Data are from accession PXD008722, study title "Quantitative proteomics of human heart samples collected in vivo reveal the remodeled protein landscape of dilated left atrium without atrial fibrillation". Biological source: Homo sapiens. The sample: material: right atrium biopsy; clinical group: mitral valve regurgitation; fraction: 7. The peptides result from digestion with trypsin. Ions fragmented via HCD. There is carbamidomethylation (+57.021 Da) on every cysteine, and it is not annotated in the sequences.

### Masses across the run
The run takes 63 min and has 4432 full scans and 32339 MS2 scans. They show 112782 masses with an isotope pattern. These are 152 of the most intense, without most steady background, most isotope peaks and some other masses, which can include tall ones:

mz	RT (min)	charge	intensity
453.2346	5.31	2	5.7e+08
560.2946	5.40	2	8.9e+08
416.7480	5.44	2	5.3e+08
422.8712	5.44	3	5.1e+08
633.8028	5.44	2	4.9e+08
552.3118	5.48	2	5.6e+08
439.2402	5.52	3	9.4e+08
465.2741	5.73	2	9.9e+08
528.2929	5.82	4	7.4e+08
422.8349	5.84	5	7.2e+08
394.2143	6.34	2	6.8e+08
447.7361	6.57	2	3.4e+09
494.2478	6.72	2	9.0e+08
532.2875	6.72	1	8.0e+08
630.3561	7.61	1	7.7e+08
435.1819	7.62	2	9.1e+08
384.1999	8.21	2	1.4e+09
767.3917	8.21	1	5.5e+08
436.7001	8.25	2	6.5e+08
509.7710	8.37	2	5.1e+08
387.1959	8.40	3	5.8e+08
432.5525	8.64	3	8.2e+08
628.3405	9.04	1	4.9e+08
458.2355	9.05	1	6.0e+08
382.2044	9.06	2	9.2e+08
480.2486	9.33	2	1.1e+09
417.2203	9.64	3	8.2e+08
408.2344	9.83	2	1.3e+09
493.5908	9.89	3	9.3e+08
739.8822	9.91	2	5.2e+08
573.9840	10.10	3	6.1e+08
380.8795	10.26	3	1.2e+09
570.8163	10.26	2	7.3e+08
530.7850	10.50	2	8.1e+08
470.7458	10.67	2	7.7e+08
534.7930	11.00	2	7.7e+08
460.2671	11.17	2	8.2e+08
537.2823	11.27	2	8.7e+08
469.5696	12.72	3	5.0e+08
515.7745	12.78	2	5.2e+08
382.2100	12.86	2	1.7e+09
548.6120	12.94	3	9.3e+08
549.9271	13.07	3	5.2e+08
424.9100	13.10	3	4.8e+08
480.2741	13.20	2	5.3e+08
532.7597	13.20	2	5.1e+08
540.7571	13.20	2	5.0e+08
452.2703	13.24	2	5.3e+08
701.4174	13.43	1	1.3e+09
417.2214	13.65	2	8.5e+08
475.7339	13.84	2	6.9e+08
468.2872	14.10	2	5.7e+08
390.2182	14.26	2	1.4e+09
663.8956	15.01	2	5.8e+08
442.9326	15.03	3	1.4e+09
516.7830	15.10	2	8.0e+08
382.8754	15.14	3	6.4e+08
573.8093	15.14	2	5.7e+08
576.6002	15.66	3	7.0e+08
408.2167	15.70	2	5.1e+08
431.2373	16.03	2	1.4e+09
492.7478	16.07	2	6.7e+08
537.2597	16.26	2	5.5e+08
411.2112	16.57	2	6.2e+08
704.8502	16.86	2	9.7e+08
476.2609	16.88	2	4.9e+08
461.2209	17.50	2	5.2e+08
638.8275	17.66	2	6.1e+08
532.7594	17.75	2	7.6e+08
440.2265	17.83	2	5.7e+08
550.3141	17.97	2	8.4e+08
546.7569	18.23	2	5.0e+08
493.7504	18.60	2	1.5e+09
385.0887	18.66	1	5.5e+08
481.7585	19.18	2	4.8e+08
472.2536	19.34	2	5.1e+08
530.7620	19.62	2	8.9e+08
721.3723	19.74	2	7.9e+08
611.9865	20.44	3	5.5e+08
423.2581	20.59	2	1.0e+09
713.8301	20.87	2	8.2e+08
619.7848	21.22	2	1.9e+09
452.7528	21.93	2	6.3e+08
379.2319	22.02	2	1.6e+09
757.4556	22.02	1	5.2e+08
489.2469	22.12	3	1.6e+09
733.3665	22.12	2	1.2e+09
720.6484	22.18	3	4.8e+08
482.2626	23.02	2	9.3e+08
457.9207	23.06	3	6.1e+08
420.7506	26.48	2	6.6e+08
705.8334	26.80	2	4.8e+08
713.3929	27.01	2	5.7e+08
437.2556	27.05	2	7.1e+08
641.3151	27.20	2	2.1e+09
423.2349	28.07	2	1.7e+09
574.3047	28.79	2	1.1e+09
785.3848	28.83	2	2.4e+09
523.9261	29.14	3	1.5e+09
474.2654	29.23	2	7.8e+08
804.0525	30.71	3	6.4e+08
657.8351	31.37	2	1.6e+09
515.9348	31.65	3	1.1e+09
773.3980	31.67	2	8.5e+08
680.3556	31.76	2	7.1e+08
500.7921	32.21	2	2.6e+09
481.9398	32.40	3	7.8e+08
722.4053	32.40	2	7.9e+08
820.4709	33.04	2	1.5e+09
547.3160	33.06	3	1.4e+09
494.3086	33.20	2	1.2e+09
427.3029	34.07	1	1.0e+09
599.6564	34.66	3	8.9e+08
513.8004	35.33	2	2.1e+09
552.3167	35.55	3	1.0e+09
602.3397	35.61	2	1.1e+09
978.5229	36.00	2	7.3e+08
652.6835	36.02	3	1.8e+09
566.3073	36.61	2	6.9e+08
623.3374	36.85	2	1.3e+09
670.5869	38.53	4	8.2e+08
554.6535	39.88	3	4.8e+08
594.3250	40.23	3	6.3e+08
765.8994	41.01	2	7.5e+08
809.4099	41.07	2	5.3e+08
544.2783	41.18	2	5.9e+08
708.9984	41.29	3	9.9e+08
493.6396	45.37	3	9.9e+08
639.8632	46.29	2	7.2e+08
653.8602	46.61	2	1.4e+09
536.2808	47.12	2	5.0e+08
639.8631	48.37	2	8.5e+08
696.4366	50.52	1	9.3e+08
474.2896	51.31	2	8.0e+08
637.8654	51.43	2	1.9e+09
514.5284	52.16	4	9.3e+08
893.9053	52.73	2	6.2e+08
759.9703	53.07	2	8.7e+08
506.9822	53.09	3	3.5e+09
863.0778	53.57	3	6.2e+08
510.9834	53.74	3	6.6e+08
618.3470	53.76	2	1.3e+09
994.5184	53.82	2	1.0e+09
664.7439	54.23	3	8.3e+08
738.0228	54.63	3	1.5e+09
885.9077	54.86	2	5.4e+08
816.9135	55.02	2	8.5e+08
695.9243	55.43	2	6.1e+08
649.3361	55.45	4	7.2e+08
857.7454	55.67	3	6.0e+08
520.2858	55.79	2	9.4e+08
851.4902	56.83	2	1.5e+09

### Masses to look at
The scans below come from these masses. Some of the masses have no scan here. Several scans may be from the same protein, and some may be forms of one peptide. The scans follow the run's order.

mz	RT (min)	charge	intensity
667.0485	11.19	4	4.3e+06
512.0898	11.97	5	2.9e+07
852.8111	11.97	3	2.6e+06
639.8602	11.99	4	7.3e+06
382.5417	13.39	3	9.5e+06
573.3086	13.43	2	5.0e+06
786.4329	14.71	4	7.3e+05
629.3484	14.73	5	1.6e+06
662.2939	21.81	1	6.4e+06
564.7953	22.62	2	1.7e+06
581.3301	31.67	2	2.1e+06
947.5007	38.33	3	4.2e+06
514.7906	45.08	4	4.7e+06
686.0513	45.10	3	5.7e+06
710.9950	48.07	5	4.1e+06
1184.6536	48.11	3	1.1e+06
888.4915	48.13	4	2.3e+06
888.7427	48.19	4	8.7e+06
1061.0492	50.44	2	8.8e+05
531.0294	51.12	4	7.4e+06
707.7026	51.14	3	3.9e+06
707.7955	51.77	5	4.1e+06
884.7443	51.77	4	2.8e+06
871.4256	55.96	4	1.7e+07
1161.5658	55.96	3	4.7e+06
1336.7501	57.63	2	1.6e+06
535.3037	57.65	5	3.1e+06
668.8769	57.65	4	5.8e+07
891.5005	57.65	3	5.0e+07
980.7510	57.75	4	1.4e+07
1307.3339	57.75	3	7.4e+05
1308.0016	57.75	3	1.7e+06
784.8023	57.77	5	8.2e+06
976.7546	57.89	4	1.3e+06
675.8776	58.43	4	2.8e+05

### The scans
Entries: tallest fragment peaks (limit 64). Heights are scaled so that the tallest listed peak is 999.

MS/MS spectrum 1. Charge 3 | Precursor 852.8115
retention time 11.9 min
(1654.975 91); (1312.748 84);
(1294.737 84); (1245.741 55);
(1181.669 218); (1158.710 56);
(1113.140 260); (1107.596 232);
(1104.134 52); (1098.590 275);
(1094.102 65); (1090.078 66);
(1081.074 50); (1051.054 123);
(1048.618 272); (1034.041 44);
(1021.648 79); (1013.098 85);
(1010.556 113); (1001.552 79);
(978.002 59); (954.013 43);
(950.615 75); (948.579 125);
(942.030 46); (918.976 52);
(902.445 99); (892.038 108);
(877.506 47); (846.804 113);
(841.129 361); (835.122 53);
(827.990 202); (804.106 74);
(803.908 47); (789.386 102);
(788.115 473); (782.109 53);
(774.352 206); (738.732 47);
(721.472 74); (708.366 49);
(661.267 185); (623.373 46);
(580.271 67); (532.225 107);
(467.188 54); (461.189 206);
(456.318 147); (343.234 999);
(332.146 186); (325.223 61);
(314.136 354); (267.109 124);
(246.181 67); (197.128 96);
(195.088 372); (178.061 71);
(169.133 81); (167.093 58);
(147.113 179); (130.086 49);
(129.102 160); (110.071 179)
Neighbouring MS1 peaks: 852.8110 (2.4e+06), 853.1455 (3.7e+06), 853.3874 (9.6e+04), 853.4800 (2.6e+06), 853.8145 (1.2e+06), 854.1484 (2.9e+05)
Candidates, best first:
1) GHHEAEIKPLAQSHATKHKIPVK 0.99
From: Myoglobin (MB, P02144)
Interpreted peaks:
| m/z | ion |
|---|---|
| 110.071 | Imm-H |
| 129.102 | y1-H2O |
| 130.086 | y1-NH3 |
| 147.113 | y1 |
| 167.093 | a2 |
| 169.133 | internal-PV-CO |
| 195.088 | b2 |
| 197.128 | internal-PV |
| 246.181 | y2 |
| 267.109 | internal-HE |
| 314.136 | b3-H2O |
| 325.223 | y3-H2O |
| 332.146 | b3 |
| 343.234 | y3 |
| 456.318 | y4 |
| 461.189 | b4 |
| 467.188 | internal-HEAE |
| 532.225 | b5 |
| 623.373 | y11++ |
| 661.267 | b6 |
| 721.472 | y6 |
| 774.352 | b7 |
| 788.115 | y21+++ |
| 803.908 | b15++ |
| 827.990 | y15++ |
| 846.804 | precursor-H2O+++ |
| 892.038 | y16++ |
| 902.445 | b8 |
| 948.579 | y17++ |
| 950.615 | y8 |
| 978.002 | b18-H2O++ |
| 1013.098 | y18++ |
| 1021.648 | y9 |
| 1048.618 | y19++ |
| 1051.054 | b19++ |
| 1098.590 | b20-H2O++ |
| 1104.134 | y20-H2O++ |
| 1107.596 | b20++ |
| 1113.140 | y20++ |
| 1158.710 | y10 |
| 1181.669 | y21++ |
| 1245.741 | y11 |
| 1654.975 | y15 |

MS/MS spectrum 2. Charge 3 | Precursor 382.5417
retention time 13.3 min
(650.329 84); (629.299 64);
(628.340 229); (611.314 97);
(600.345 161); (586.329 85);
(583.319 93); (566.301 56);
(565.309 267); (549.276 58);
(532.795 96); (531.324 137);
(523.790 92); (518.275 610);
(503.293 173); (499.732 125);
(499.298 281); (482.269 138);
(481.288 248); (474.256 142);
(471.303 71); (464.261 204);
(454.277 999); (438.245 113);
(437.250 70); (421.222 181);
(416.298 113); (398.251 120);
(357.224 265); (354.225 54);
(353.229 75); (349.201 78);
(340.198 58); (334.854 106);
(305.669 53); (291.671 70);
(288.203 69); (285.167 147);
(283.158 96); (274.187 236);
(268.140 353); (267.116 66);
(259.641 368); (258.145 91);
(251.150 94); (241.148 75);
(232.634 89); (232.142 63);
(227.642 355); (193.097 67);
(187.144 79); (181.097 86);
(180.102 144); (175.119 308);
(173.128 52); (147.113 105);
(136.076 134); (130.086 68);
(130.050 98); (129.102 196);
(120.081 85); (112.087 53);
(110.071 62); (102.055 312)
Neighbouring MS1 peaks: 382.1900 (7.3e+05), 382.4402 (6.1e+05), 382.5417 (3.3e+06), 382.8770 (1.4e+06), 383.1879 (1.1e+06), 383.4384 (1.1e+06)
Candidates, best first:
1) QRLTEPM[Oxidation]VR 0.99
From: NADH-ubiquinone oxidoreductase 75 kDa subunit, mitochondrial (NDUFS1, P28331)
Interpreted peaks:
| m/z | ion |
|---|---|
| 102.055 | Imm-E |
| 112.087 | Imm-R-NH3 |
| 175.119 | y1 |
| 227.642 | y4-CH4SO++ |
| 241.148 | b4-H2O++ |
| 259.641 | y4++ |
| 268.140 | b2-NH3 |
| 274.187 | y2 |
| 285.167 | b2 |
| 305.669 | b5-H2O++ |
| 357.224 | y3-CH4SO |
| 398.251 | b3 |
| 421.222 | y3 |
| 454.277 | y4-CH4SO |
| 471.303 | a4 |
| 481.288 | b4-H2O |
| 482.269 | b4-NH3 |
| 499.298 | b4 |
| 518.275 | y4 |
| 583.319 | y5-CH4SO |
| 600.345 | a5 |
| 611.314 | b5-NH3 |
| 628.340 | b5 |

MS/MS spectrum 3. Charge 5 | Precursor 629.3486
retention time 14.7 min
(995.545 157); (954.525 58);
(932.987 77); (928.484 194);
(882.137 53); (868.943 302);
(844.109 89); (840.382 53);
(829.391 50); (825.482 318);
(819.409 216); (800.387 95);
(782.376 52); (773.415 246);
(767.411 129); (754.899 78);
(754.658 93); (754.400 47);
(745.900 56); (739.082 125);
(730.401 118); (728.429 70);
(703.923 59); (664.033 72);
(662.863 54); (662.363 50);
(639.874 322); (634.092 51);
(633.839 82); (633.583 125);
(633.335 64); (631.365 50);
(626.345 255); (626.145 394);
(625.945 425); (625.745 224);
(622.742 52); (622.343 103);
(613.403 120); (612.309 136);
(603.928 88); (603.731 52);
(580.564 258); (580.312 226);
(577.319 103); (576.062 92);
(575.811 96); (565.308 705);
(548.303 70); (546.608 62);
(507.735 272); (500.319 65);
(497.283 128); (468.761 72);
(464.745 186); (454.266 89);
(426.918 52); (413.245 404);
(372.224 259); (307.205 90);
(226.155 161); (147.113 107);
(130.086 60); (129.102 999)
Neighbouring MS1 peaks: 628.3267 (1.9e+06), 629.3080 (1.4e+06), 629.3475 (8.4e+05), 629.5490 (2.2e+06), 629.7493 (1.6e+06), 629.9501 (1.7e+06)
Candidates, best first:
1) RPKDDSTKPKPEEEVKPVKEPDIKPQK 0.99
From: BRO1 domain-containing protein BROX (BROX, Q5VW32)
Interpreted peaks:
| m/z | ion |
|---|---|
| 129.102 | y1-H2O |
| 130.086 | y1-NH3 |
| 147.113 | y1 |
| 226.155 | internal-PK |
| 307.205 | y5++ |
| 372.224 | y3 |
| 413.245 | y7++ |
| 426.918 | y11+++ |
| 454.266 | internal-EVKP |
| 464.745 | b8++ |
| 468.761 | y8-H2O++ |
| 497.283 | b4 |
| 500.319 | y4 |
| 546.608 | b14+++ |
| 577.319 | b10++ |
| 612.309 | b5 |
| 613.403 | y5 |
| 625.745 | precursor-H2O^5 |
| 625.945 | precursor-NH3^5 |
| 626.145 | precursor-NH3^5 13C |
| 626.345 | precursor-NH3^5 13C2 |
| 631.365 | y11-NH3++ |
| 639.874 | y11++ |
| 664.033 | y17+++ |
| 703.923 | y12++ |
| 728.429 | y6 |
| 730.401 | b19+++ |
| 739.082 | y19+++ |
| 773.415 | b20+++ |
| 782.376 | b7-H2O |
| 800.387 | b7 |
| 819.409 | b14++ |
| 825.482 | y7 |
| 844.109 | b22+++ |
| 868.943 | b15++ |
| 928.484 | b8 |
| 932.987 | b16++ |
| 954.525 | y8 |
| 995.545 | y17++ |

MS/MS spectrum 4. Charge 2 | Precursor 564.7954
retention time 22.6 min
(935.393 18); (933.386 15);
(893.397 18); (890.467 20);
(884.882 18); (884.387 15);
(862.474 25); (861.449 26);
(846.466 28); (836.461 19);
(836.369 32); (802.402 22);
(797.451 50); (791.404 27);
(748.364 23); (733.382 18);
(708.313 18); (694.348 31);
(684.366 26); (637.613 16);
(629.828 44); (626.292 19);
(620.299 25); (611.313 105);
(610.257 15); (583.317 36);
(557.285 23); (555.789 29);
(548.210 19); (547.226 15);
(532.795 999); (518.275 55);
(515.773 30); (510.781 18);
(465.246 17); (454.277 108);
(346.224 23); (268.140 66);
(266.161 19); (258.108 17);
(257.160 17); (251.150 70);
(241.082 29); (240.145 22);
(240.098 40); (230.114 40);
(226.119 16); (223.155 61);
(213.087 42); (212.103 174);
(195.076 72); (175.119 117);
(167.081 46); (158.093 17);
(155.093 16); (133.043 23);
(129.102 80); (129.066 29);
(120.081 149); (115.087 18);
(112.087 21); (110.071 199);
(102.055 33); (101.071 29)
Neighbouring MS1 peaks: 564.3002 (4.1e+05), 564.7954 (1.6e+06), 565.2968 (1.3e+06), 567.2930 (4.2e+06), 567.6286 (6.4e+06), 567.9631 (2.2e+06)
Against scan 2, the neutral mass is about 17.03 Da lighter. Shared peaks include scan 2's y1 and y4. Moved by the same mass: that scan's b2 to 268.140, b5 to 611.313.
Candidates, best first:
1) [Gln->pyro-Glu]-QRLTEPM[Oxidation]VR 0.90
From: NADH-ubiquinone oxidoreductase 75 kDa subunit, mitochondrial (NDUFS1, P28331)
Interpreted peaks:
| m/z | ion |
|---|---|
| 101.071 | Imm-Q |
| 102.055 | Imm-E |
| 112.087 | Imm-R-NH3 |
| 158.093 | y1-NH3 |
| 175.119 | y1 |
| 240.145 | a2 |
| 257.160 | y2-NH3 |
| 268.140 | b2 |
| 454.277 | y4-CH4SO |
| 465.246 | b4-NH3 |
| 518.275 | y4 |
| 532.795 | precursor-CH4SO++ |
| 555.789 | precursor-H2O++ |
| 583.317 | a5 |
| 611.313 | b5 |
| 684.366 | y6-CH4SO |
| 748.364 | y6 |
| 791.404 | b7-CH4SO |
| 797.451 | y7-CH4SO |
| 861.449 | y7 |
| 890.467 | b8-CH4SO |

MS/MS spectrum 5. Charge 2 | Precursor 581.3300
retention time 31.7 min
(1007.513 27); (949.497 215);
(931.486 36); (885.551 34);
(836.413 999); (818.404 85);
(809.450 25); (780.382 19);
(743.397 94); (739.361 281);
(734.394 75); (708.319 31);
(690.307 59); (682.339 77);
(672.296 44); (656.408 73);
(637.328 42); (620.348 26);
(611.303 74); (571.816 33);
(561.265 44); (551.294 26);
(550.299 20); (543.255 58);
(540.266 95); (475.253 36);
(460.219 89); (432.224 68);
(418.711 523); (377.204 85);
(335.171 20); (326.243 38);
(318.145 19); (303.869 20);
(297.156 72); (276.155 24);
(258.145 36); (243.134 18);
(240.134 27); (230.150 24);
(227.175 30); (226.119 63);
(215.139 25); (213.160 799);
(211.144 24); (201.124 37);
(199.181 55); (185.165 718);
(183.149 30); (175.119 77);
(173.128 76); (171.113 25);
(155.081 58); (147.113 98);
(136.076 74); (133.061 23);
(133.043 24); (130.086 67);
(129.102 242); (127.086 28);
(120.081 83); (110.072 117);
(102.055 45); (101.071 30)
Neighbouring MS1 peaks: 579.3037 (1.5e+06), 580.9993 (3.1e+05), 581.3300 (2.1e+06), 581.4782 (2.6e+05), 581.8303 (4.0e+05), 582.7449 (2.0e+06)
Candidates, best first:
1) VILPGAAYTEK 0.99
From: NADH-ubiquinone oxidoreductase 75 kDa subunit, mitochondrial (NDUFS1, P28331)
Interpreted peaks:
| m/z | ion |
|---|---|
| 102.055 | Imm-E |
| 127.086 | internal-PG-CO |
| 129.102 | y1-H2O |
| 130.086 | y1-NH3 |
| 136.076 | Imm-Y |
| 147.113 | y1 |
| 155.081 | internal-PG |
| 183.149 | internal-LP-CO |
| 185.165 | a2 |
| 199.181 | internal-IL-CO |
| 211.144 | internal-LP |
| 213.160 | b2 |
| 226.119 | internal-PGA |
| 227.175 | internal-IL |
| 258.145 | y2-H2O |
| 276.155 | y2 |
| 297.156 | internal-PGAA |
| 326.243 | b3 |
| 377.204 | y3 |
| 418.711 | y8++ |
| 460.219 | internal-PGAAY |
| 475.253 | y9++ |
| 540.266 | y4 |
| 561.265 | internal-PGAAYT |
| 611.303 | y5 |
| 682.339 | y6 |
| 739.361 | y7 |
| 818.404 | y8-H2O |
| 836.413 | y8 |
| 931.486 | y9-H2O |
| 949.497 | y9 |

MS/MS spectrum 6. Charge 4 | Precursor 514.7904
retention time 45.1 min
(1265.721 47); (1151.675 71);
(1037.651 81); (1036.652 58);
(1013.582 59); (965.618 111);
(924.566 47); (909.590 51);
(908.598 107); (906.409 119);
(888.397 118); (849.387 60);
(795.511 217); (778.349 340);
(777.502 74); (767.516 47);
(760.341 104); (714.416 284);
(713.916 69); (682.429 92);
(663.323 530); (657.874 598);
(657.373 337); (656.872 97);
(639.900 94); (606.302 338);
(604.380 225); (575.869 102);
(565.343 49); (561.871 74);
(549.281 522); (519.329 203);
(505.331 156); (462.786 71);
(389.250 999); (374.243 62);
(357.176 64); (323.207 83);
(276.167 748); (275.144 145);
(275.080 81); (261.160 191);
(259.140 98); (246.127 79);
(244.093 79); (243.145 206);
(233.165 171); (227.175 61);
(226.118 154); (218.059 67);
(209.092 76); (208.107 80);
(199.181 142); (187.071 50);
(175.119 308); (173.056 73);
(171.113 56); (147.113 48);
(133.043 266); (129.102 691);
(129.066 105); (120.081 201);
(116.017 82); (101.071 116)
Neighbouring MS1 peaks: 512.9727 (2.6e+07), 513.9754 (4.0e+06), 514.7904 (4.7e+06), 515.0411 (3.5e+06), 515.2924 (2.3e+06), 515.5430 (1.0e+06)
Candidates, best first:
1) KNPPKVLFLLGADGGCITR 0.99
From: NADH-ubiquinone oxidoreductase 75 kDa subunit, mitochondrial (NDUFS1, P28331)
Interpreted peaks:
| m/z | ion |
|---|---|
| 101.071 | internal-GA-CO |
| 120.081 | Imm-F |
| 129.066 | internal-GA |
| 133.043 | Imm-C(cam) |
| 171.113 | internal-LG |
| 173.056 | internal-DG |
| 175.119 | y1 |
| 187.071 | internal-AD |
| 199.181 | internal-LL-CO |
| 218.059 | internal-GC |
| 226.118 | b2-NH3 |
| 227.175 | internal-LL |
| 233.165 | internal-LF-CO |
| 243.145 | b2 |
| 244.093 | internal-GAD |
| 259.140 | y2-NH3 |
| 261.160 | internal-LF |
| 275.080 | internal-GGC |
| 275.144 | y4++ |
| 276.167 | y2 |
| 323.207 | internal-PPK |
| 357.176 | internal-LGAD |
| 374.243 | internal-LFL |
| 389.250 | y3 |
| 462.786 | b8++ |
| 519.329 | b9++ |
| 549.281 | y4 |
| 565.343 | b5 |
| 575.869 | b10++ |
| 604.380 | b11++ |
| 606.302 | y5 |
| 639.900 | b12++ |
| 663.323 | y6 |
| 682.429 | internal-PPKVLF |
| 760.341 | y7-H2O |
| 777.502 | b7 |
| 778.349 | y7 |
| 849.387 | y8 |
| 888.397 | y9-H2O |
| 906.409 | y9 |
| 924.566 | b8 |
| 1037.651 | b9 |

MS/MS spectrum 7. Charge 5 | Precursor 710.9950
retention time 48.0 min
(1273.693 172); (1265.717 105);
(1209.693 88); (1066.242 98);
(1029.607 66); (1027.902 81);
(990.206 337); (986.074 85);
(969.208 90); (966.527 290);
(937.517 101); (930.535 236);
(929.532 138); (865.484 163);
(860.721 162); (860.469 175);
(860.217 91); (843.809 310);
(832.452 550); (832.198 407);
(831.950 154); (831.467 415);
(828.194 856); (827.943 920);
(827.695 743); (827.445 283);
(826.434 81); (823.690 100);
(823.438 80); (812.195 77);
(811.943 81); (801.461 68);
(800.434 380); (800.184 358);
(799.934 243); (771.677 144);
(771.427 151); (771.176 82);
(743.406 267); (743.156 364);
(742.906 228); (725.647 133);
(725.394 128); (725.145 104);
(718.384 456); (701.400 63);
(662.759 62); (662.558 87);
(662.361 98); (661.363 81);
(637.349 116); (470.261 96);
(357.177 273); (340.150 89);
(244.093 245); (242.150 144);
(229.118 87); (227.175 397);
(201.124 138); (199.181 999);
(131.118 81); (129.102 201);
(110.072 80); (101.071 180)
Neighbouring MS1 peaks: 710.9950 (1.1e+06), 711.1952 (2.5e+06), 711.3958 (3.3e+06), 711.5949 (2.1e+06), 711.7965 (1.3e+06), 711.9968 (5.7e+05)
Candidates, best first:
1) ILQDIASGSHPFSQVLKEAKKPM[Oxidation]VVLGSSALQR 0.99
From: NADH-ubiquinone oxidoreductase 75 kDa subunit, mitochondrial (NDUFS1, P28331)
Interpreted peaks:
| m/z | ion |
|---|---|
| 101.071 | Imm-Q |
| 110.072 | Imm-H |
| 199.181 | a2 |
| 227.175 | b2 |
| 357.177 | internal-LQD |
| 470.261 | b4 |
| 637.349 | y12++ |
| 661.363 | y6 |
| 701.400 | y13++ |
| 718.384 | y7 |
| 831.467 | y8 |
| 843.809 | y23+++ |
| 865.484 | y16++ |
| 929.532 | y17++ |
| 930.535 | y9 |
| 937.517 | y26+++ |
| 966.527 | y27+++ |
| 986.074 | y18++ |
| 990.206 | y28+++ |
| 1027.902 | y29+++ |
| 1029.607 | y10 |
| 1066.242 | y30+++ |
| 1209.693 | y12-CH4SO |
| 1273.693 | y12 |

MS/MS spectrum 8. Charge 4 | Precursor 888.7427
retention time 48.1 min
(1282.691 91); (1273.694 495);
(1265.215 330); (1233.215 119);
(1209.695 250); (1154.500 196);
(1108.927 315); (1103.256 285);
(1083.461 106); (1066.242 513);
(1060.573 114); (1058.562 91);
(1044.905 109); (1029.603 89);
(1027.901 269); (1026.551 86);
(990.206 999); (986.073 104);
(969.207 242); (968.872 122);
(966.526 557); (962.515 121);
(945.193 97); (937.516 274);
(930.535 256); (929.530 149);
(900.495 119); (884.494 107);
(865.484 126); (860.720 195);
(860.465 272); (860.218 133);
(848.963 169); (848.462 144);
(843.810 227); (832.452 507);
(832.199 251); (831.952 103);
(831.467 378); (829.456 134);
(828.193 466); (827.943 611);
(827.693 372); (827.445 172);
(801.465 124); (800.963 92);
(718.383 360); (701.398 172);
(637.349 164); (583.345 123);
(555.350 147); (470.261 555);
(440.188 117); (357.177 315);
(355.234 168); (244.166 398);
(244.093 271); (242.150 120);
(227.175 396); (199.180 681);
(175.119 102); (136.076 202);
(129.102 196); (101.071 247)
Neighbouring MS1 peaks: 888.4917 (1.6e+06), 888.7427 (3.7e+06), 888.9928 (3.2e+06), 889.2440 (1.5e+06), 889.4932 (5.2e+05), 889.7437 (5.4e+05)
Candidates, best first:
1) ILQDIASGSHPFSQVLKEAKKPM[Oxidation]VVLGSSALQR at M+1 0.95
From: NADH-ubiquinone oxidoreductase 75 kDa subunit, mitochondrial (NDUFS1, P28331)
Interpreted peaks:
| m/z | ion |
|---|---|
| 101.071 | Imm-Q |
| 175.119 | y1 |
| 199.180 | a2 |
| 227.175 | b2 |
| 242.150 | internal-LQ |
| 244.093 | internal-QD |
| 355.234 | b3 |
| 357.177 | internal-LQD |
| 470.261 | b4 |
| 555.350 | a5 |
| 583.345 | b5 |
| 637.349 | y12++ |
| 701.398 | y13++ |
| 718.383 | y7 |
| 800.963 | y15++ |
| 801.465 | y15++ 13C |
| 831.467 | y8 |
| 831.952 | y31++++ |
| 832.199 | y31++++ 13C |
| 832.452 | y31++++ 13C2 |
| 843.810 | y23+++ |
| 860.218 | y32++++ |
| 860.465 | y32++++ 13C |
| 860.720 | y32++++ 13C2 |
| 865.484 | y16++ |
| 929.530 | y17++ |
| 930.535 | y9 |
| 937.516 | y26+++ |
| 945.193 | b26+++ |
| 966.526 | y27+++ |
| 986.073 | y18++ |
| 990.206 | y28+++ |
| 1027.901 | y29+++ |
| 1029.603 | y10 |
| 1066.242 | y30+++ |
| 1108.927 | y31+++ |
| 1209.695 | y12-CH4SO |
| 1233.215 | y23-CH4SO++ |
| 1265.215 | y23++ |
| 1273.694 | y12 |

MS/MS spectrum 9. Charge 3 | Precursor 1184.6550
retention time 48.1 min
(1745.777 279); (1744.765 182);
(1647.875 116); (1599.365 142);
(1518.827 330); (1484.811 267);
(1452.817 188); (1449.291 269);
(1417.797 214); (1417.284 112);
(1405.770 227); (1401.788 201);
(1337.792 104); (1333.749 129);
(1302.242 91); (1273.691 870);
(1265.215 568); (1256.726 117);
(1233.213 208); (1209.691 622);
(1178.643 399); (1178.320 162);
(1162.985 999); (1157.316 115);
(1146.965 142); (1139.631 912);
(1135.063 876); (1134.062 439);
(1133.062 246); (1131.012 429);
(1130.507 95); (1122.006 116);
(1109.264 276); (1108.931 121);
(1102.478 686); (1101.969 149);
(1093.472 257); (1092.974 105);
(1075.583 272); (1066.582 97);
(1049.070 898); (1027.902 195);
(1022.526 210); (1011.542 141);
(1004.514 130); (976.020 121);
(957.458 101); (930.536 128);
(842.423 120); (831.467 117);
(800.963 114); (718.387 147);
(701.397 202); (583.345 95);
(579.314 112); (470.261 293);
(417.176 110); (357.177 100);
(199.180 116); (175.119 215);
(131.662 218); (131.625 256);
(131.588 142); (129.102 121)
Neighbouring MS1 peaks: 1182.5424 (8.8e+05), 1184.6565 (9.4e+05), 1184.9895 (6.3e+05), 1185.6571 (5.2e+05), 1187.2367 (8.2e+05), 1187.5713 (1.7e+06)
Candidates, best first:
1) ILQDIASGSHPFSQVLKEAKKPM[Oxidation]VVLGSSALQR at M+1 0.85
2) something else 0.15
From: NADH-ubiquinone oxidoreductase 75 kDa subunit, mitochondrial (NDUFS1, P28331)
Interpreted peaks:
| m/z | ion |
|---|---|
| 175.119 | y1 |
| 199.180 | a2 |
| 357.177 | internal-LQD |
| 470.261 | b4 |
| 583.345 | b5 |
| 701.397 | y13++ |
| 718.387 | y7 |
| 800.963 | y15++ |
| 831.467 | y8 |
| 930.536 | y9 |
| 976.020 | b18++ |
| 1004.514 | b10-H2O |
| 1011.542 | b19++ |
| 1022.526 | b10 |
| 1066.582 | b20-H2O++ |
| 1075.583 | b20++ |
| 1108.931 | y31+++ |
| 1109.264 | y31+++ 13C |
| 1139.631 | b21++ |
| 1162.985 | precursor-CH4SO+++ |
| 1178.320 | precursor-H2O+++ |
| 1178.643 | precursor-NH3+++ |
| 1209.691 | y12-CH4SO |
| 1233.213 | y23-CH4SO++ |
| 1265.215 | y23++ |
| 1273.691 | y12 |
| 1333.749 | y24++ |
| 1337.792 | y13-CH4SO |
| 1401.788 | y13 |
| 1405.770 | y26++ |
| 1417.284 | b26++ |
| 1417.797 | b26++ 13C |
| 1449.291 | y27++ |
| 1484.811 | y28++ |

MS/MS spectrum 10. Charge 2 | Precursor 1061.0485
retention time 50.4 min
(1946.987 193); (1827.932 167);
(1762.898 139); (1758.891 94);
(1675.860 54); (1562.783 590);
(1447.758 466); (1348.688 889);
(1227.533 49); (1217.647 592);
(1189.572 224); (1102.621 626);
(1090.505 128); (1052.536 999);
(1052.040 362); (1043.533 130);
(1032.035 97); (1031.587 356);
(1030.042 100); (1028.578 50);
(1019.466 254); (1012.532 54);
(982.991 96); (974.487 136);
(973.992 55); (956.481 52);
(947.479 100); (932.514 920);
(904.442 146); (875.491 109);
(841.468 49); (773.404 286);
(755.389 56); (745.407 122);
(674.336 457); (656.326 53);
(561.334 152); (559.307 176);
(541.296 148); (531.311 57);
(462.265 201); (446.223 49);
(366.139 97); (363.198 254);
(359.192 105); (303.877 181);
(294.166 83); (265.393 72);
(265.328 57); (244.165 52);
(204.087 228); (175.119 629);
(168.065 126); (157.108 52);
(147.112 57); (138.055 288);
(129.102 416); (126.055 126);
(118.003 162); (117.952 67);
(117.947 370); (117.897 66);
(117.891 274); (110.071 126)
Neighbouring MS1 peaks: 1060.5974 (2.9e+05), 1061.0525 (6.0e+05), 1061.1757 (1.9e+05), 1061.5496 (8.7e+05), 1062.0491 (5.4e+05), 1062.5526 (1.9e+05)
Candidates, best first:
1) KTESIDVMDAVGSNIVVSTR 0.99
From: NADH-ubiquinone oxidoreductase 75 kDa subunit, mitochondrial (NDUFS1, P28331)
Interpreted peaks:
| m/z | ion |
|---|---|
| 157.108 | y1-H2O |
| 175.119 | y1 |
| 359.192 | b3 |
| 363.198 | y3 |
| 446.223 | b4 |
| 462.265 | y4 |
| 531.311 | a5 |
| 541.296 | b5-H2O |
| 559.307 | b5 |
| 561.334 | y5 |
| 656.326 | b6-H2O |
| 674.336 | b6 |
| 745.407 | a7 |
| 755.389 | b7-H2O |
| 773.404 | b7 |
| 875.491 | y8 |
| 904.442 | b8 |
| 932.514 | y9 |
| 973.992 | b19++ |
| 1019.466 | b9 |
| 1031.587 | y10 |
| 1052.040 | precursor-H2O++ |
| 1052.536 | precursor-NH3++ |
| 1090.505 | b10 |
| 1102.621 | y11 |
| 1189.572 | b11 |
| 1217.647 | y12 |
| 1348.688 | y13 |
| 1447.758 | y14 |
| 1562.783 | y15 |
| 1675.860 | y16 |
| 1758.891 | b17 |
| 1762.898 | y17 |
| 1946.987 | b19 |

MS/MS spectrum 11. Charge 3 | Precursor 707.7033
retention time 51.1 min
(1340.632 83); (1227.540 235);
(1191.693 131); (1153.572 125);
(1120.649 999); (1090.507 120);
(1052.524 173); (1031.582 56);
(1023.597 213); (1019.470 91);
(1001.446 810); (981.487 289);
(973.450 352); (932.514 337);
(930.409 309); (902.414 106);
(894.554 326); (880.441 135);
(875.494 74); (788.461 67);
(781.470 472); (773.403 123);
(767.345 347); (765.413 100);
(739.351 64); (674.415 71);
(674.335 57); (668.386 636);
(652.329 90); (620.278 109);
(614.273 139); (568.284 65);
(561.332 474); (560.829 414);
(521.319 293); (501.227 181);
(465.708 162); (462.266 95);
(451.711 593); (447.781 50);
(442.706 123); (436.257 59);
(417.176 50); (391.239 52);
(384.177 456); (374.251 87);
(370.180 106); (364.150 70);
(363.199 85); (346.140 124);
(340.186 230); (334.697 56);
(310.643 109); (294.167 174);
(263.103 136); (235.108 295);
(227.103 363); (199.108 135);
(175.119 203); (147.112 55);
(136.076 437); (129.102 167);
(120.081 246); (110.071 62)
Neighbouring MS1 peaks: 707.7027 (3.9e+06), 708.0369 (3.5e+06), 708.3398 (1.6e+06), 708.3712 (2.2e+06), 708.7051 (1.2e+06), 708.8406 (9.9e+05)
The same neutral mass as scan 10, in a different charge state. Shared peaks include scan 10's b10, y1, y3, y4, y5, y8, y9 and y10.
Candidates, best first:
1) KTESIDVMDAVGSNIVVSTR 0.99
From: NADH-ubiquinone oxidoreductase 75 kDa subunit, mitochondrial (NDUFS1, P28331)
Interpreted peaks:
| m/z | ion |
|---|---|
| 175.119 | y1 |
| 346.140 | internal-DVM |
| 363.199 | y3 |
| 417.176 | internal-VMDA |
| 462.266 | y4 |
| 561.332 | y5 |
| 674.335 | b6 |
| 674.415 | y6 |
| 773.403 | b7 |
| 788.461 | y7 |
| 875.494 | y8 |
| 932.514 | y9 |
| 1019.470 | b9 |
| 1031.582 | y10 |
| 1090.507 | b10 |

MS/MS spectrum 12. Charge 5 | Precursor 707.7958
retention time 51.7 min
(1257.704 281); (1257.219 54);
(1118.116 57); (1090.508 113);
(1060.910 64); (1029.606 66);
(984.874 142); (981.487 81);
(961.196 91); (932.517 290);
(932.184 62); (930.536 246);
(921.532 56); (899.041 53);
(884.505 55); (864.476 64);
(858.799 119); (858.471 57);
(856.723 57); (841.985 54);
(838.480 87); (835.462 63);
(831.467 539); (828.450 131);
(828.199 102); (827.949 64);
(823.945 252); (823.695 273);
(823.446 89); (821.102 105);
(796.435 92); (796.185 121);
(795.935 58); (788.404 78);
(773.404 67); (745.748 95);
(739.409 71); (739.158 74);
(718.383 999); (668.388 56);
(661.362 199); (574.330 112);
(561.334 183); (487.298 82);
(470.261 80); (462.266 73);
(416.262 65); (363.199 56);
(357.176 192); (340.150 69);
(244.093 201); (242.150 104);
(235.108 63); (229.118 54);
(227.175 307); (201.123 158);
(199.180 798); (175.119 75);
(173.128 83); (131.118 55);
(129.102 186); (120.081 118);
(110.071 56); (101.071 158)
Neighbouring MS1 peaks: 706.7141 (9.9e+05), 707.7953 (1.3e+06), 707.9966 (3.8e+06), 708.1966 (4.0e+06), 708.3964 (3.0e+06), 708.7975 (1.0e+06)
Relative to scan 7, the neutral mass is about 16.00 Da lighter. The peaks in common include that scan's b2, b4, y6, y7, y8, y9 and y10. Shifted by that mass, divided by the ion's charge: that scan's y12 to 1257.704, y17++ to 921.532, y23+++ to 838.480, y26+++ to 932.184, y27+++ to 961.196.
Candidates, best first:
1) ILQDIASGSHPFSQVLKEAKKPMVVLGSSALQR 0.99
From: NADH-ubiquinone oxidoreductase 75 kDa subunit, mitochondrial (NDUFS1, P28331)
Interpreted peaks:
| m/z | ion |
|---|---|
| 101.071 | Imm-Q |
| 110.071 | Imm-H |
| 120.081 | Imm-F |
| 175.119 | y1 |
| 199.180 | a2 |
| 201.123 | internal-DI-CO |
| 227.175 | b2 |
| 229.118 | internal-DI |
| 235.108 | internal-FS |
| 242.150 | internal-LQ |
| 244.093 | internal-QD |
| 357.176 | internal-LQD |
| 416.262 | y3 |
| 470.261 | b4 |
| 487.298 | y4 |
| 574.330 | y5 |
| 661.362 | y6 |
| 718.383 | y7 |
| 831.467 | y8 |
| 838.480 | y23+++ |
| 921.532 | y17++ |
| 930.536 | y9 |
| 932.184 | y26+++ |
| 961.196 | y27+++ |
| 984.874 | y28+++ |
| 1029.606 | y10 |
| 1060.910 | y30+++ |
| 1257.219 | y23++ |
| 1257.704 | y12 |

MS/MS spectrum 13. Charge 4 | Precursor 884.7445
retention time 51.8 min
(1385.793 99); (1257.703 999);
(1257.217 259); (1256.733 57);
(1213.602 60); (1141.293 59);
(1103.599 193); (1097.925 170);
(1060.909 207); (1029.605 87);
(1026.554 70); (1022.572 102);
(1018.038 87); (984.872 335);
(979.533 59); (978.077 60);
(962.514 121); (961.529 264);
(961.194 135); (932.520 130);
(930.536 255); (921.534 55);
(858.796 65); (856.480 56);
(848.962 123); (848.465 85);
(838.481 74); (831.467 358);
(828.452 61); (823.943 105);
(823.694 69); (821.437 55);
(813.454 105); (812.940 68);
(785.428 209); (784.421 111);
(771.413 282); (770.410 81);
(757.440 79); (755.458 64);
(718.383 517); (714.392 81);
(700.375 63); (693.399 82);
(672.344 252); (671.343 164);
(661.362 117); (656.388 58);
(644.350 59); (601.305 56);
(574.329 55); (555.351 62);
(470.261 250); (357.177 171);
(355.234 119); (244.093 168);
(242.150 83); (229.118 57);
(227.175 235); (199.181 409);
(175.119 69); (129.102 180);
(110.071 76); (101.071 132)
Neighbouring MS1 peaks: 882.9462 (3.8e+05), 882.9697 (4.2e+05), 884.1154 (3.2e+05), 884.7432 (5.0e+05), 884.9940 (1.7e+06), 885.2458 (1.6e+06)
Candidates, best first:
1) ILQDIASGSHPFSQVLKEAKKPMVVLGSSALQR at M+1 0.99
From: NADH-ubiquinone oxidoreductase 75 kDa subunit, mitochondrial (NDUFS1, P28331)
Interpreted peaks:
| m/z | ion |
|---|---|
| 101.071 | Imm-Q |
| 110.071 | Imm-H |
| 175.119 | y1 |
| 199.181 | a2 |
| 227.175 | b2 |
| 229.118 | internal-DI |
| 242.150 | internal-LQ |
| 244.093 | internal-QD |
| 355.234 | b3 |
| 357.177 | internal-LQD |
| 470.261 | b4 |
| 574.329 | y5 |
| 661.362 | y6 |
| 693.399 | y13++ |
| 700.375 | y7-H2O |
| 718.383 | y7 |
| 757.440 | y14++ |
| 813.454 | y8-H2O |
| 831.467 | y8 |
| 838.481 | y23+++ |
| 921.534 | y17++ |
| 930.536 | y9 |
| 961.194 | y27+++ |
| 961.529 | y27+++ 13C |
| 978.077 | y18++ |
| 984.872 | y28+++ |
| 1022.572 | y29+++ |
| 1029.605 | y10 |
| 1060.909 | y30+++ |
| 1103.599 | y31+++ |
| 1141.293 | y32+++ |
| 1257.217 | y23++ |
| 1257.703 | y12 |
| 1385.793 | y13 |

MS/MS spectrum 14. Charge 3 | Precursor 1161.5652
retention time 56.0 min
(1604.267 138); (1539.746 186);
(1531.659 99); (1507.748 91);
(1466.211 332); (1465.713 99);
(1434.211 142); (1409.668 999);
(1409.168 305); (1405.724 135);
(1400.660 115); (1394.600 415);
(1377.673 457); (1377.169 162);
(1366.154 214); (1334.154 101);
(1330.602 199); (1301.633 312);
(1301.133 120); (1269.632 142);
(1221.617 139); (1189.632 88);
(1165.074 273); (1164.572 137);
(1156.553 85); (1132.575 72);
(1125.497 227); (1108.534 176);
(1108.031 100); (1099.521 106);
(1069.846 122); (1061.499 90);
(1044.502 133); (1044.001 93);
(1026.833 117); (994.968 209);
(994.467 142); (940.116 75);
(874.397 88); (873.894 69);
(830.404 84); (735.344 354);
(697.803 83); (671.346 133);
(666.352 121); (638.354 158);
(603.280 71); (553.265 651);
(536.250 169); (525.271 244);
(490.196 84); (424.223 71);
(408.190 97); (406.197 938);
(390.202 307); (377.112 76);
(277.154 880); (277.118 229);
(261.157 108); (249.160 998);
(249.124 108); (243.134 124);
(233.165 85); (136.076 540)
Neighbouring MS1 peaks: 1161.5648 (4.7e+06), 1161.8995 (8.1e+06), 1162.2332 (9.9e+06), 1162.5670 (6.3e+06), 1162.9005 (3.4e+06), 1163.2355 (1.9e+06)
Candidates, best first:
1) YLEFISECIIQVLQSKHPGDFGADAQGAM[Oxidation]NK 0.99
From: Myoglobin (MB, P02144)
Interpreted peaks:
| m/z | ion |
|---|---|
| 136.076 | Imm-Y |
| 243.134 | internal-LE |
| 249.124 | internal-EF-CO |
| 249.160 | a2 |
| 261.157 | y2 |
| 277.118 | internal-EF |
| 277.154 | b2 |
| 377.112 | internal-SEC |
| 390.202 | internal-LEF |
| 406.197 | b3 |
| 408.190 | y3 |
| 490.196 | internal-ISEC |
| 525.271 | a4 |
| 536.250 | y5 |
| 553.265 | b4 |
| 638.354 | a5 |
| 666.352 | b5 |
| 671.346 | y7-CH4SO |
| 697.803 | y14++ |
| 735.344 | y7 |
| 873.894 | y17++ |
| 874.397 | y17++ 13C |
| 994.467 | y19++ |
| 994.968 | y19++ 13C |
| 1044.001 | y20++ |
| 1044.502 | y20++ 13C |
| 1061.499 | y11-CH4SO |
| 1099.521 | y21-NH3++ |
| 1108.031 | y21++ |
| 1108.534 | y21++ 13C |
| 1125.497 | y11 |
| 1132.575 | y22-CH4SO++ |
| 1164.572 | y22++ |
| 1165.074 | y22++ 13C |
| 1301.133 | y24++ |
| 1301.633 | y24++ 13C |
| 1330.602 | y14-CH4SO |
| 1366.154 | b24-NH3++ |
| 1377.169 | y26-CH4SO++ |
| 1377.673 | y26-CH4SO++ 13C |
| 1394.600 | y14 |
| 1400.660 | y26-NH3++ |
| 1409.168 | y26++ |
| 1409.668 | y26++ 13C |
| 1465.713 | y27++ |
| 1466.211 | y27++ 13C |
| 1531.659 | y15 |

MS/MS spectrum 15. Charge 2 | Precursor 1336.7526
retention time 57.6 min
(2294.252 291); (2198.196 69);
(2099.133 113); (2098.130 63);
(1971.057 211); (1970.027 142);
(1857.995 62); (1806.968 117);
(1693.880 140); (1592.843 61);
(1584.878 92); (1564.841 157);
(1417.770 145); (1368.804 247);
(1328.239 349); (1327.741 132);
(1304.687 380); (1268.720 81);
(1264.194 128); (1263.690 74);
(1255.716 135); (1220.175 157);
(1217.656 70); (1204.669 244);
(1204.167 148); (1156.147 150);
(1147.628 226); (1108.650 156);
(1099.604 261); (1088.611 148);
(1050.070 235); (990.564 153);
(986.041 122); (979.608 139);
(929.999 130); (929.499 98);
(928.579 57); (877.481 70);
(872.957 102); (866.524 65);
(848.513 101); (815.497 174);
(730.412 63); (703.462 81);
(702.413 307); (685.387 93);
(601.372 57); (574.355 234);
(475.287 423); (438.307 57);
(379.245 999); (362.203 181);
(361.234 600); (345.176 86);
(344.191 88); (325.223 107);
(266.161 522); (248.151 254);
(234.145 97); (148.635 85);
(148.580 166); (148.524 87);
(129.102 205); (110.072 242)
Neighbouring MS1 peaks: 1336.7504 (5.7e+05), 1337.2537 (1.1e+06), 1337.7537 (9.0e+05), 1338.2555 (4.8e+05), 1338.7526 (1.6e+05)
Candidates, best first:
1) HKIPVKYLEFISECIIQVLQSK 0.99
From: Myoglobin (MB, P02144)
Interpreted peaks:
| m/z | ion |
|---|---|
| 110.072 | Imm-H |
| 129.102 | y1-H2O |
| 234.145 | y2 |
| 248.151 | b2-H2O |
| 266.161 | b2 |
| 325.223 | internal-PVK |
| 344.191 | y3-H2O |
| 345.176 | y3-NH3 |
| 361.234 | b3-H2O |
| 362.203 | y3 |
| 379.245 | b3 |
| 438.307 | internal-KIPV |
| 475.287 | y4 |
| 574.355 | y5 |
| 601.372 | internal-PVKYL |
| 685.387 | y6-NH3 |
| 702.413 | y6 |
| 703.462 | b6 |
| 730.412 | internal-PVKYLE |
| 815.497 | y7 |
| 848.513 | b7-H2O |
| 866.524 | b7 |
| 872.957 | b14++ |
| 928.579 | y8 |
| 929.499 | b15++ |
| 929.999 | b15++ 13C |
| 979.608 | b8 |
| 986.041 | b16++ |
| 1050.070 | b17++ |
| 1088.611 | y9 |
| 1099.604 | b18++ |
| 1108.650 | b9 |
| 1147.628 | y19++ |
| 1156.147 | b19++ |
| 1204.167 | y20++ |
| 1204.669 | y20++ 13C |
| 1217.656 | y10 |
| 1220.175 | b20++ |
| 1255.716 | b10 |
| 1263.690 | b21++ |
| 1264.194 | b21++ 13C |
| 1304.687 | y11 |
| 1327.741 | precursor-H2O++ |
| 1328.239 | precursor-NH3++ |
| 1368.804 | b11 |
| 1417.770 | y12 |
| 1564.841 | y13 |
| 1584.878 | b13 |
| 1693.880 | y14 |
| 1806.968 | y15 |
| 1857.995 | b15 |
| 1970.027 | y16 |
| 2098.130 | y17 |
| 2099.133 | b17 |
| 2198.196 | b18 |
| 2294.252 | y19 |

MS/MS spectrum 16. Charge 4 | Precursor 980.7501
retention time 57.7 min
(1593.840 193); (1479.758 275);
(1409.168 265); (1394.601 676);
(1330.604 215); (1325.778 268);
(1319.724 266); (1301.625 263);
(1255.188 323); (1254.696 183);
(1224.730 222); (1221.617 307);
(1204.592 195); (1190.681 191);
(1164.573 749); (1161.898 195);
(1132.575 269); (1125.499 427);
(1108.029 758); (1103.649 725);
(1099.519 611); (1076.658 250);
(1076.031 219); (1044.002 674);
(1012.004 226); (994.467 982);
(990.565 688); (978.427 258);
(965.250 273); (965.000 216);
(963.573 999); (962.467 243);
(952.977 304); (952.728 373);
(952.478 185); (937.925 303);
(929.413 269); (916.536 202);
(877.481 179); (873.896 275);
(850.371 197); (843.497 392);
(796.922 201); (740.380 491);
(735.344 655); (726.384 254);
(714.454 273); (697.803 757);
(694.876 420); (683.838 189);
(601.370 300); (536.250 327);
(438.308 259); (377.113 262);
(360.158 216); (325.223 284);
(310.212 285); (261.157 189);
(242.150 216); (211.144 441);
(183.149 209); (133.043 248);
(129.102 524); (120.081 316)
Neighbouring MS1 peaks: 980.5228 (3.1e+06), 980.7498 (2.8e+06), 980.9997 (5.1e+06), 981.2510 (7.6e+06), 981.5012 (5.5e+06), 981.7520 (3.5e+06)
Against scan 14, the neutral mass is about 437.30 Da heavier. Shared peaks include scan 14's y14, y14++, y17++, y19++, y20++, y21++, y22++ and y26++. Shifted by that mass: scan 14's b2 to 714.454 (b6 here), b3 to 843.497 (b7 here), b4 to 990.565 (b8 here), b5 to 1103.649 (b9 here).
Candidates, best first:
1) IPVKYLEFISECIIQVLQSKHPGDFGADAQGAM[Oxidation]NK 0.99
From: Myoglobin (MB, P02144)
Interpreted peaks:
| m/z | ion |
|---|---|
| 120.081 | Imm-F |
| 129.102 | y1-H2O |
| 133.043 | Imm-C(cam) |
| 183.149 | a2 |
| 211.144 | b2 |
| 242.150 | internal-IQ |
| 261.157 | y2 |
| 310.212 | b3 |
| 325.223 | internal-PVK |
| 377.113 | internal-SEC |
| 438.308 | b4 |
| 536.250 | y5 |
| 601.370 | b5 |
| 697.803 | y14++ |
| 714.454 | b6 |
| 735.344 | y7 |
| 740.380 | b12++ |
| 796.922 | b13++ |
| 843.497 | b7 |
| 850.371 | y8 |
| 873.896 | y17++ |
| 929.413 | y18-NH3++ |
| 937.925 | y18++ |
| 952.478 | y34++++ |
| 952.728 | y34++++ 13C |
| 952.977 | y34++++ 13C2 |
| 962.467 | y19-CH4SO++ |
| 978.427 | y10 |
| 990.565 | b8 |
| 994.467 | y19++ |
| 1012.004 | y20-CH4SO++ |
| 1044.002 | y20++ |
| 1076.031 | y21-CH4SO++ |
| 1099.519 | y21-NH3++ |
| 1103.649 | b9 |
| 1108.029 | y21++ |
| 1125.499 | y11 |
| 1132.575 | y22-CH4SO++ |
| 1164.573 | y22++ |
| 1190.681 | b10 |
| 1254.696 | b21-H2O++ |
| 1255.188 | b21-NH3++ |
| 1319.724 | b11 |
| 1330.604 | y14-CH4SO |
| 1394.601 | y14 |
| 1409.168 | y26++ |
| 1479.758 | b12 |

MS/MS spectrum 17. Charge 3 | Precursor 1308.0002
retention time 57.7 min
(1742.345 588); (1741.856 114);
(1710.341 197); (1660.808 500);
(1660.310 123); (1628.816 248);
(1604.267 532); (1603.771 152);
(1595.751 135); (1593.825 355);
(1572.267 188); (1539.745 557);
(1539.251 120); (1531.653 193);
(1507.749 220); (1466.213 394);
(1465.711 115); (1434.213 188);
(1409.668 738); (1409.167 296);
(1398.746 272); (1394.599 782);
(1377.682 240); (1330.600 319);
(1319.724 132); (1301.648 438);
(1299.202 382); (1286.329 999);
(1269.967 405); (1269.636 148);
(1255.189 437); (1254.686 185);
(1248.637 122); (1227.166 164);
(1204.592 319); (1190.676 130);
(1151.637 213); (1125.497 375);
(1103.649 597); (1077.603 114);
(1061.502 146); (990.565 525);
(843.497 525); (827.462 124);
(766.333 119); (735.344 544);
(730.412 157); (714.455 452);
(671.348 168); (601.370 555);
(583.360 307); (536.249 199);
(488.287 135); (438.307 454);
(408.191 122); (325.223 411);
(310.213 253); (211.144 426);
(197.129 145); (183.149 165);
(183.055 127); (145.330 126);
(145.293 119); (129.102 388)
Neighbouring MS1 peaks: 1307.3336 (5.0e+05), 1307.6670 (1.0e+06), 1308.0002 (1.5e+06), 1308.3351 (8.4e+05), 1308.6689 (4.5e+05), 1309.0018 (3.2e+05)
Candidates, best first:
1) IPVKYLEFISECIIQVLQSKHPGDFGADAQGAM[Oxidation]NK at M+2 0.98
From: Myoglobin (MB, P02144)
Interpreted peaks:
| m/z | ion |
|---|---|
| 129.102 | y1-H2O |
| 183.149 | a2 |
| 197.129 | internal-PV |
| 211.144 | b2 |
| 310.213 | b3 |
| 325.223 | internal-PVK |
| 408.191 | y3 |
| 438.307 | b4 |
| 488.287 | internal-PVKY |
| 536.249 | y5 |
| 583.360 | b5-H2O |
| 601.370 | b5 |
| 671.348 | y7-CH4SO |
| 714.455 | b6 |
| 730.412 | internal-PVKYLE |
| 735.344 | y7 |
| 766.333 | y15++ |
| 843.497 | b7 |
| 990.565 | b8 |
| 1061.502 | y11-CH4SO |
| 1103.649 | b9 |
| 1125.497 | y11 |
| 1190.676 | b10 |
| 1254.686 | b21-H2O++ |
| 1255.189 | b21-NH3++ |
| 1269.636 | y34+++ |
| 1269.967 | y34+++ 13C |
| 1301.648 | precursor-NH3+++ |
| 1319.724 | b11 |
| 1330.600 | y14-CH4SO |
| 1394.599 | y14 |
| 1409.167 | y26++ |
| 1409.668 | y26++ 13C |
| 1465.711 | y27++ |
| 1466.213 | y27++ 13C |
| 1531.653 | y15 |
| 1539.251 | y28++ |
| 1539.745 | y28++ 13C |
| 1595.751 | y16-CH4SO |
| 1603.771 | y29++ |
| 1604.267 | y29++ 13C |
| 1660.310 | y30++ |
| 1660.808 | y30++ 13C |

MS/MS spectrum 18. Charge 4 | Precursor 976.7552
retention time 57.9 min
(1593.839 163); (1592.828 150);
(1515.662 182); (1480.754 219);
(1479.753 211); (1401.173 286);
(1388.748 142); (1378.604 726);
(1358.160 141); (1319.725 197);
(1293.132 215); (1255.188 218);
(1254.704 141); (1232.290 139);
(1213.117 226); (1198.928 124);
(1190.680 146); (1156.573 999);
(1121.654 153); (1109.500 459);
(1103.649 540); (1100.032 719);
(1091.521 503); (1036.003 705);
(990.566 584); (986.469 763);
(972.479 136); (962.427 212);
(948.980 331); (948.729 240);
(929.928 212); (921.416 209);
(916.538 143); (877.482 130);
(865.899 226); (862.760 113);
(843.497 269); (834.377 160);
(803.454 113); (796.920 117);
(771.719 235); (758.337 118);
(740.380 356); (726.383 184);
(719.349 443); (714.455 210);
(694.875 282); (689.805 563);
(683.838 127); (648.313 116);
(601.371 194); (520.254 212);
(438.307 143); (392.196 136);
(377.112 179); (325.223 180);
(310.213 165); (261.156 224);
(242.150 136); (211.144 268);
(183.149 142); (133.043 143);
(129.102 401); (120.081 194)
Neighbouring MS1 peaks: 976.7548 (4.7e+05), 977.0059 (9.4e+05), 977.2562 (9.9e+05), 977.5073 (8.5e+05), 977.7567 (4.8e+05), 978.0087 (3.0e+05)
Against scan 16, the neutral mass is about 15.98 Da lighter. Recurring here: scan 16's b8, b9, b10, b11, b12, b12++, b13++ and y2. Moved by the same mass: that scan's y7 to 719.349, y8 to 834.377, y10 to 962.427, y11 to 1109.500, y14 to 1378.604.
Candidates, best first:
1) IPVKYLEFISECIIQVLQSKHPGDFGADAQGAMNK 0.99
From: Myoglobin (MB, P02144)
Interpreted peaks:
| m/z | ion |
|---|---|
| 120.081 | Imm-F |
| 129.102 | y1-H2O |
| 133.043 | Imm-C(cam) |
| 183.149 | a2 |
| 211.144 | b2 |
| 242.150 | internal-IQ |
| 261.156 | y2 |
| 310.213 | b3 |
| 325.223 | internal-PVK |
| 377.112 | internal-SEC |
| 392.196 | y3 |
| 438.307 | b4 |
| 520.254 | y5 |
| 601.371 | b5 |
| 648.313 | y6 |
| 689.805 | y14++ |
| 714.455 | b6 |
| 719.349 | y7 |
| 740.380 | b12++ |
| 758.337 | y15++ |
| 796.920 | b13++ |
| 834.377 | y8 |
| 843.497 | b7 |
| 865.899 | y17++ |
| 921.416 | y18-NH3++ |
| 929.928 | y18++ |
| 962.427 | y10 |
| 986.469 | y19++ |
| 990.566 | b8 |
| 1036.003 | y20++ |
| 1091.521 | y21-NH3++ |
| 1100.032 | y21++ |
| 1103.649 | b9 |
| 1109.500 | y11 |
| 1156.573 | y22++ |
| 1190.680 | b10 |
| 1198.928 | y32+++ |
| 1213.117 | y23++ |
| 1255.188 | b21-NH3++ |
| 1293.132 | y24++ |
| 1319.725 | b11 |
| 1378.604 | y14 |
| 1401.173 | y26++ |
| 1479.753 | b12 |
| 1480.754 | b12 13C |
| 1515.662 | y15 |
| 1592.828 | b13 |
| 1593.839 | b13 13C |

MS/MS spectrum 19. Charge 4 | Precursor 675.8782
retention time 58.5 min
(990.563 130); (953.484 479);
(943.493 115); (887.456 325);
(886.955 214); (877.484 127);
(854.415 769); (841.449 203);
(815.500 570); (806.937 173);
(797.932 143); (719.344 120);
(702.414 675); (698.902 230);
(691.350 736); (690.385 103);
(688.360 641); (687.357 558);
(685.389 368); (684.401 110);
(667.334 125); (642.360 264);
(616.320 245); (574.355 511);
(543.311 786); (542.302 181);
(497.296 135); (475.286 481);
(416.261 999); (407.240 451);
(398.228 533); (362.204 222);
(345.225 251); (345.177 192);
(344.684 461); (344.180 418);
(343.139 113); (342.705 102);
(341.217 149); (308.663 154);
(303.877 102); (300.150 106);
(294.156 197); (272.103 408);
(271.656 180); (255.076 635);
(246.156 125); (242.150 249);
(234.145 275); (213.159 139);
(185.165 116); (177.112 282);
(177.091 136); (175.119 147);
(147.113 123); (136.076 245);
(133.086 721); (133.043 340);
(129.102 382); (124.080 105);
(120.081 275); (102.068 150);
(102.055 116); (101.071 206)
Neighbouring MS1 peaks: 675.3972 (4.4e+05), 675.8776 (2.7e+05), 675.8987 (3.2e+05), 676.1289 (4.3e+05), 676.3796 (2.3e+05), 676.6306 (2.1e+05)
Against scan 15, this peptide measures about 27.99 Da heavier. Shared peaks include that scan's y2, y3, y4, y5, y6 and y7. Moved by the same mass, divided by the ion's charge: that scan's b2 to 294.156, b3 to 407.240, b14++ to 886.955, b15++ to 943.493.
Candidates, best first:
1) [Formyl]-HKIPVKYLEFISECIIQVLQSK 0.85
2) something else 0.15
From: Myoglobin (MB, P02144)
Interpreted peaks:
| m/z | ion |
|---|---|
| 101.071 | Imm-Q |
| 102.055 | Imm-E |
| 120.081 | Imm-F |
| 129.102 | y1-H2O |
| 133.043 | Imm-C(cam) |
| 136.076 | Imm-Y |
| 147.113 | y1 |
| 234.145 | y2 |
| 294.156 | b2 |
| 341.217 | internal-IQV |
| 342.705 | y6-H2O++ |
| 345.177 | y3-NH3 |
| 362.204 | y3 |
| 407.240 | b3 |
| 475.286 | y4 |
| 574.355 | y5 |
| 642.360 | b10++ |
| 684.401 | y6-H2O |
| 685.389 | y6-NH3 |
| 690.385 | b11-NH3++ |
| 698.902 | b11++ |
| 702.414 | y6 |
| 797.932 | b13-H2O++ |
| 806.937 | b13++ |
| 815.500 | y7 |
| 877.484 | b7-NH3 |
| 886.955 | b14++ |
| 887.456 | b14++ 13C |
| 943.493 | b15++ |

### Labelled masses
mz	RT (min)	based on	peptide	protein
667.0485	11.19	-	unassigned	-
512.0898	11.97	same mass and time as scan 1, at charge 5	GHHEAEIKPLAQSHATKHKIPVK	MB
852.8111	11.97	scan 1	GHHEAEIKPLAQSHATKHKIPVK	MB
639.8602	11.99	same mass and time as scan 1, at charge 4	GHHEAEIKPLAQSHATKHKIPVK	MB
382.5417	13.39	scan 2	QRLTEPM[Oxidation]VR	NDUFS1
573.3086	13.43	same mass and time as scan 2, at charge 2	QRLTEPM[Oxidation]VR	NDUFS1
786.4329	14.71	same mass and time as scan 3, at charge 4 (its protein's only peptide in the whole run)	RPKDDSTKPKPEEEVKPVKEPDIKPQK	BROX (rests on one peptide)
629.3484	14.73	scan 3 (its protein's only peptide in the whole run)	RPKDDSTKPKPEEEVKPVKEPDIKPQK	BROX (rests on one peptide)
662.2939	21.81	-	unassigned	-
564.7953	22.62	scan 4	[Gln->pyro-Glu]-QRLTEPM[Oxidation]VR	NDUFS1
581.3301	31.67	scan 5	VILPGAAYTEK	NDUFS1
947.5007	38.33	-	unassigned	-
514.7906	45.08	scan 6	KNPPKVLFLLGADGGCITR	NDUFS1
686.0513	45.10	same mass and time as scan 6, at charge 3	KNPPKVLFLLGADGGCITR	NDUFS1
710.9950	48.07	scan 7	ILQDIASGSHPFSQVLKEAKKPM[Oxidation]VVLGSSALQR	NDUFS1
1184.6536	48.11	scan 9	ILQDIASGSHPFSQVLKEAKKPM[Oxidation]VVLGSSALQR at M+1	NDUFS1
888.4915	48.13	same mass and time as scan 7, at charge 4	ILQDIASGSHPFSQVLKEAKKPM[Oxidation]VVLGSSALQR	NDUFS1
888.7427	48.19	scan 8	ILQDIASGSHPFSQVLKEAKKPM[Oxidation]VVLGSSALQR at M+1	NDUFS1
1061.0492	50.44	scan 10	KTESIDVMDAVGSNIVVSTR	NDUFS1
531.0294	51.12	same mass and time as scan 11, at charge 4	KTESIDVMDAVGSNIVVSTR	NDUFS1
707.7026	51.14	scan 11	KTESIDVMDAVGSNIVVSTR	NDUFS1
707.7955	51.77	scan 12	ILQDIASGSHPFSQVLKEAKKPMVVLGSSALQR	NDUFS1
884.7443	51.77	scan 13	ILQDIASGSHPFSQVLKEAKKPMVVLGSSALQR at M+1	NDUFS1
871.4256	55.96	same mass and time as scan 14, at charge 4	YLEFISECIIQVLQSKHPGDFGADAQGAM[Oxidation]NK	MB
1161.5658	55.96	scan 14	YLEFISECIIQVLQSKHPGDFGADAQGAM[Oxidation]NK	MB
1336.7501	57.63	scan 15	HKIPVKYLEFISECIIQVLQSK	MB
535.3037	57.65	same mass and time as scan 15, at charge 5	HKIPVKYLEFISECIIQVLQSK	MB
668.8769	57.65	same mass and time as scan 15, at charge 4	HKIPVKYLEFISECIIQVLQSK	MB
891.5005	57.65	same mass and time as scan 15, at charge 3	HKIPVKYLEFISECIIQVLQSK	MB
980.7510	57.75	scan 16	IPVKYLEFISECIIQVLQSKHPGDFGADAQGAM[Oxidation]NK	MB
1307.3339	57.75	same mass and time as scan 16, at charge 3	IPVKYLEFISECIIQVLQSKHPGDFGADAQGAM[Oxidation]NK	MB
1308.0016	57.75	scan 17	IPVKYLEFISECIIQVLQSKHPGDFGADAQGAM[Oxidation]NK at M+2	MB
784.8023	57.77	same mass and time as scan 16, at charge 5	IPVKYLEFISECIIQVLQSKHPGDFGADAQGAM[Oxidation]NK	MB
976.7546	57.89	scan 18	IPVKYLEFISECIIQVLQSKHPGDFGADAQGAMNK	MB
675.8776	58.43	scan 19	[Formyl]-HKIPVKYLEFISECIIQVLQSK	MB

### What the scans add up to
- Scans 1, 14, 15, 16, 17, 18 and 19: 4 peptides of Myoglobin (MB, P02144). These scans cover residues 81-134 of its 154 residues.
- Scans 2, 4, 5, 6, 7, 8, 9, 10, 11, 12 and 13: 5 peptides of NADH-ubiquinone oxidoreductase 75 kDa subunit, mitochondrial (NDUFS1, P28331). These scans cover residues 247-266, 300-308, 451-483, 539-557 and 582-592 of its 727 residues.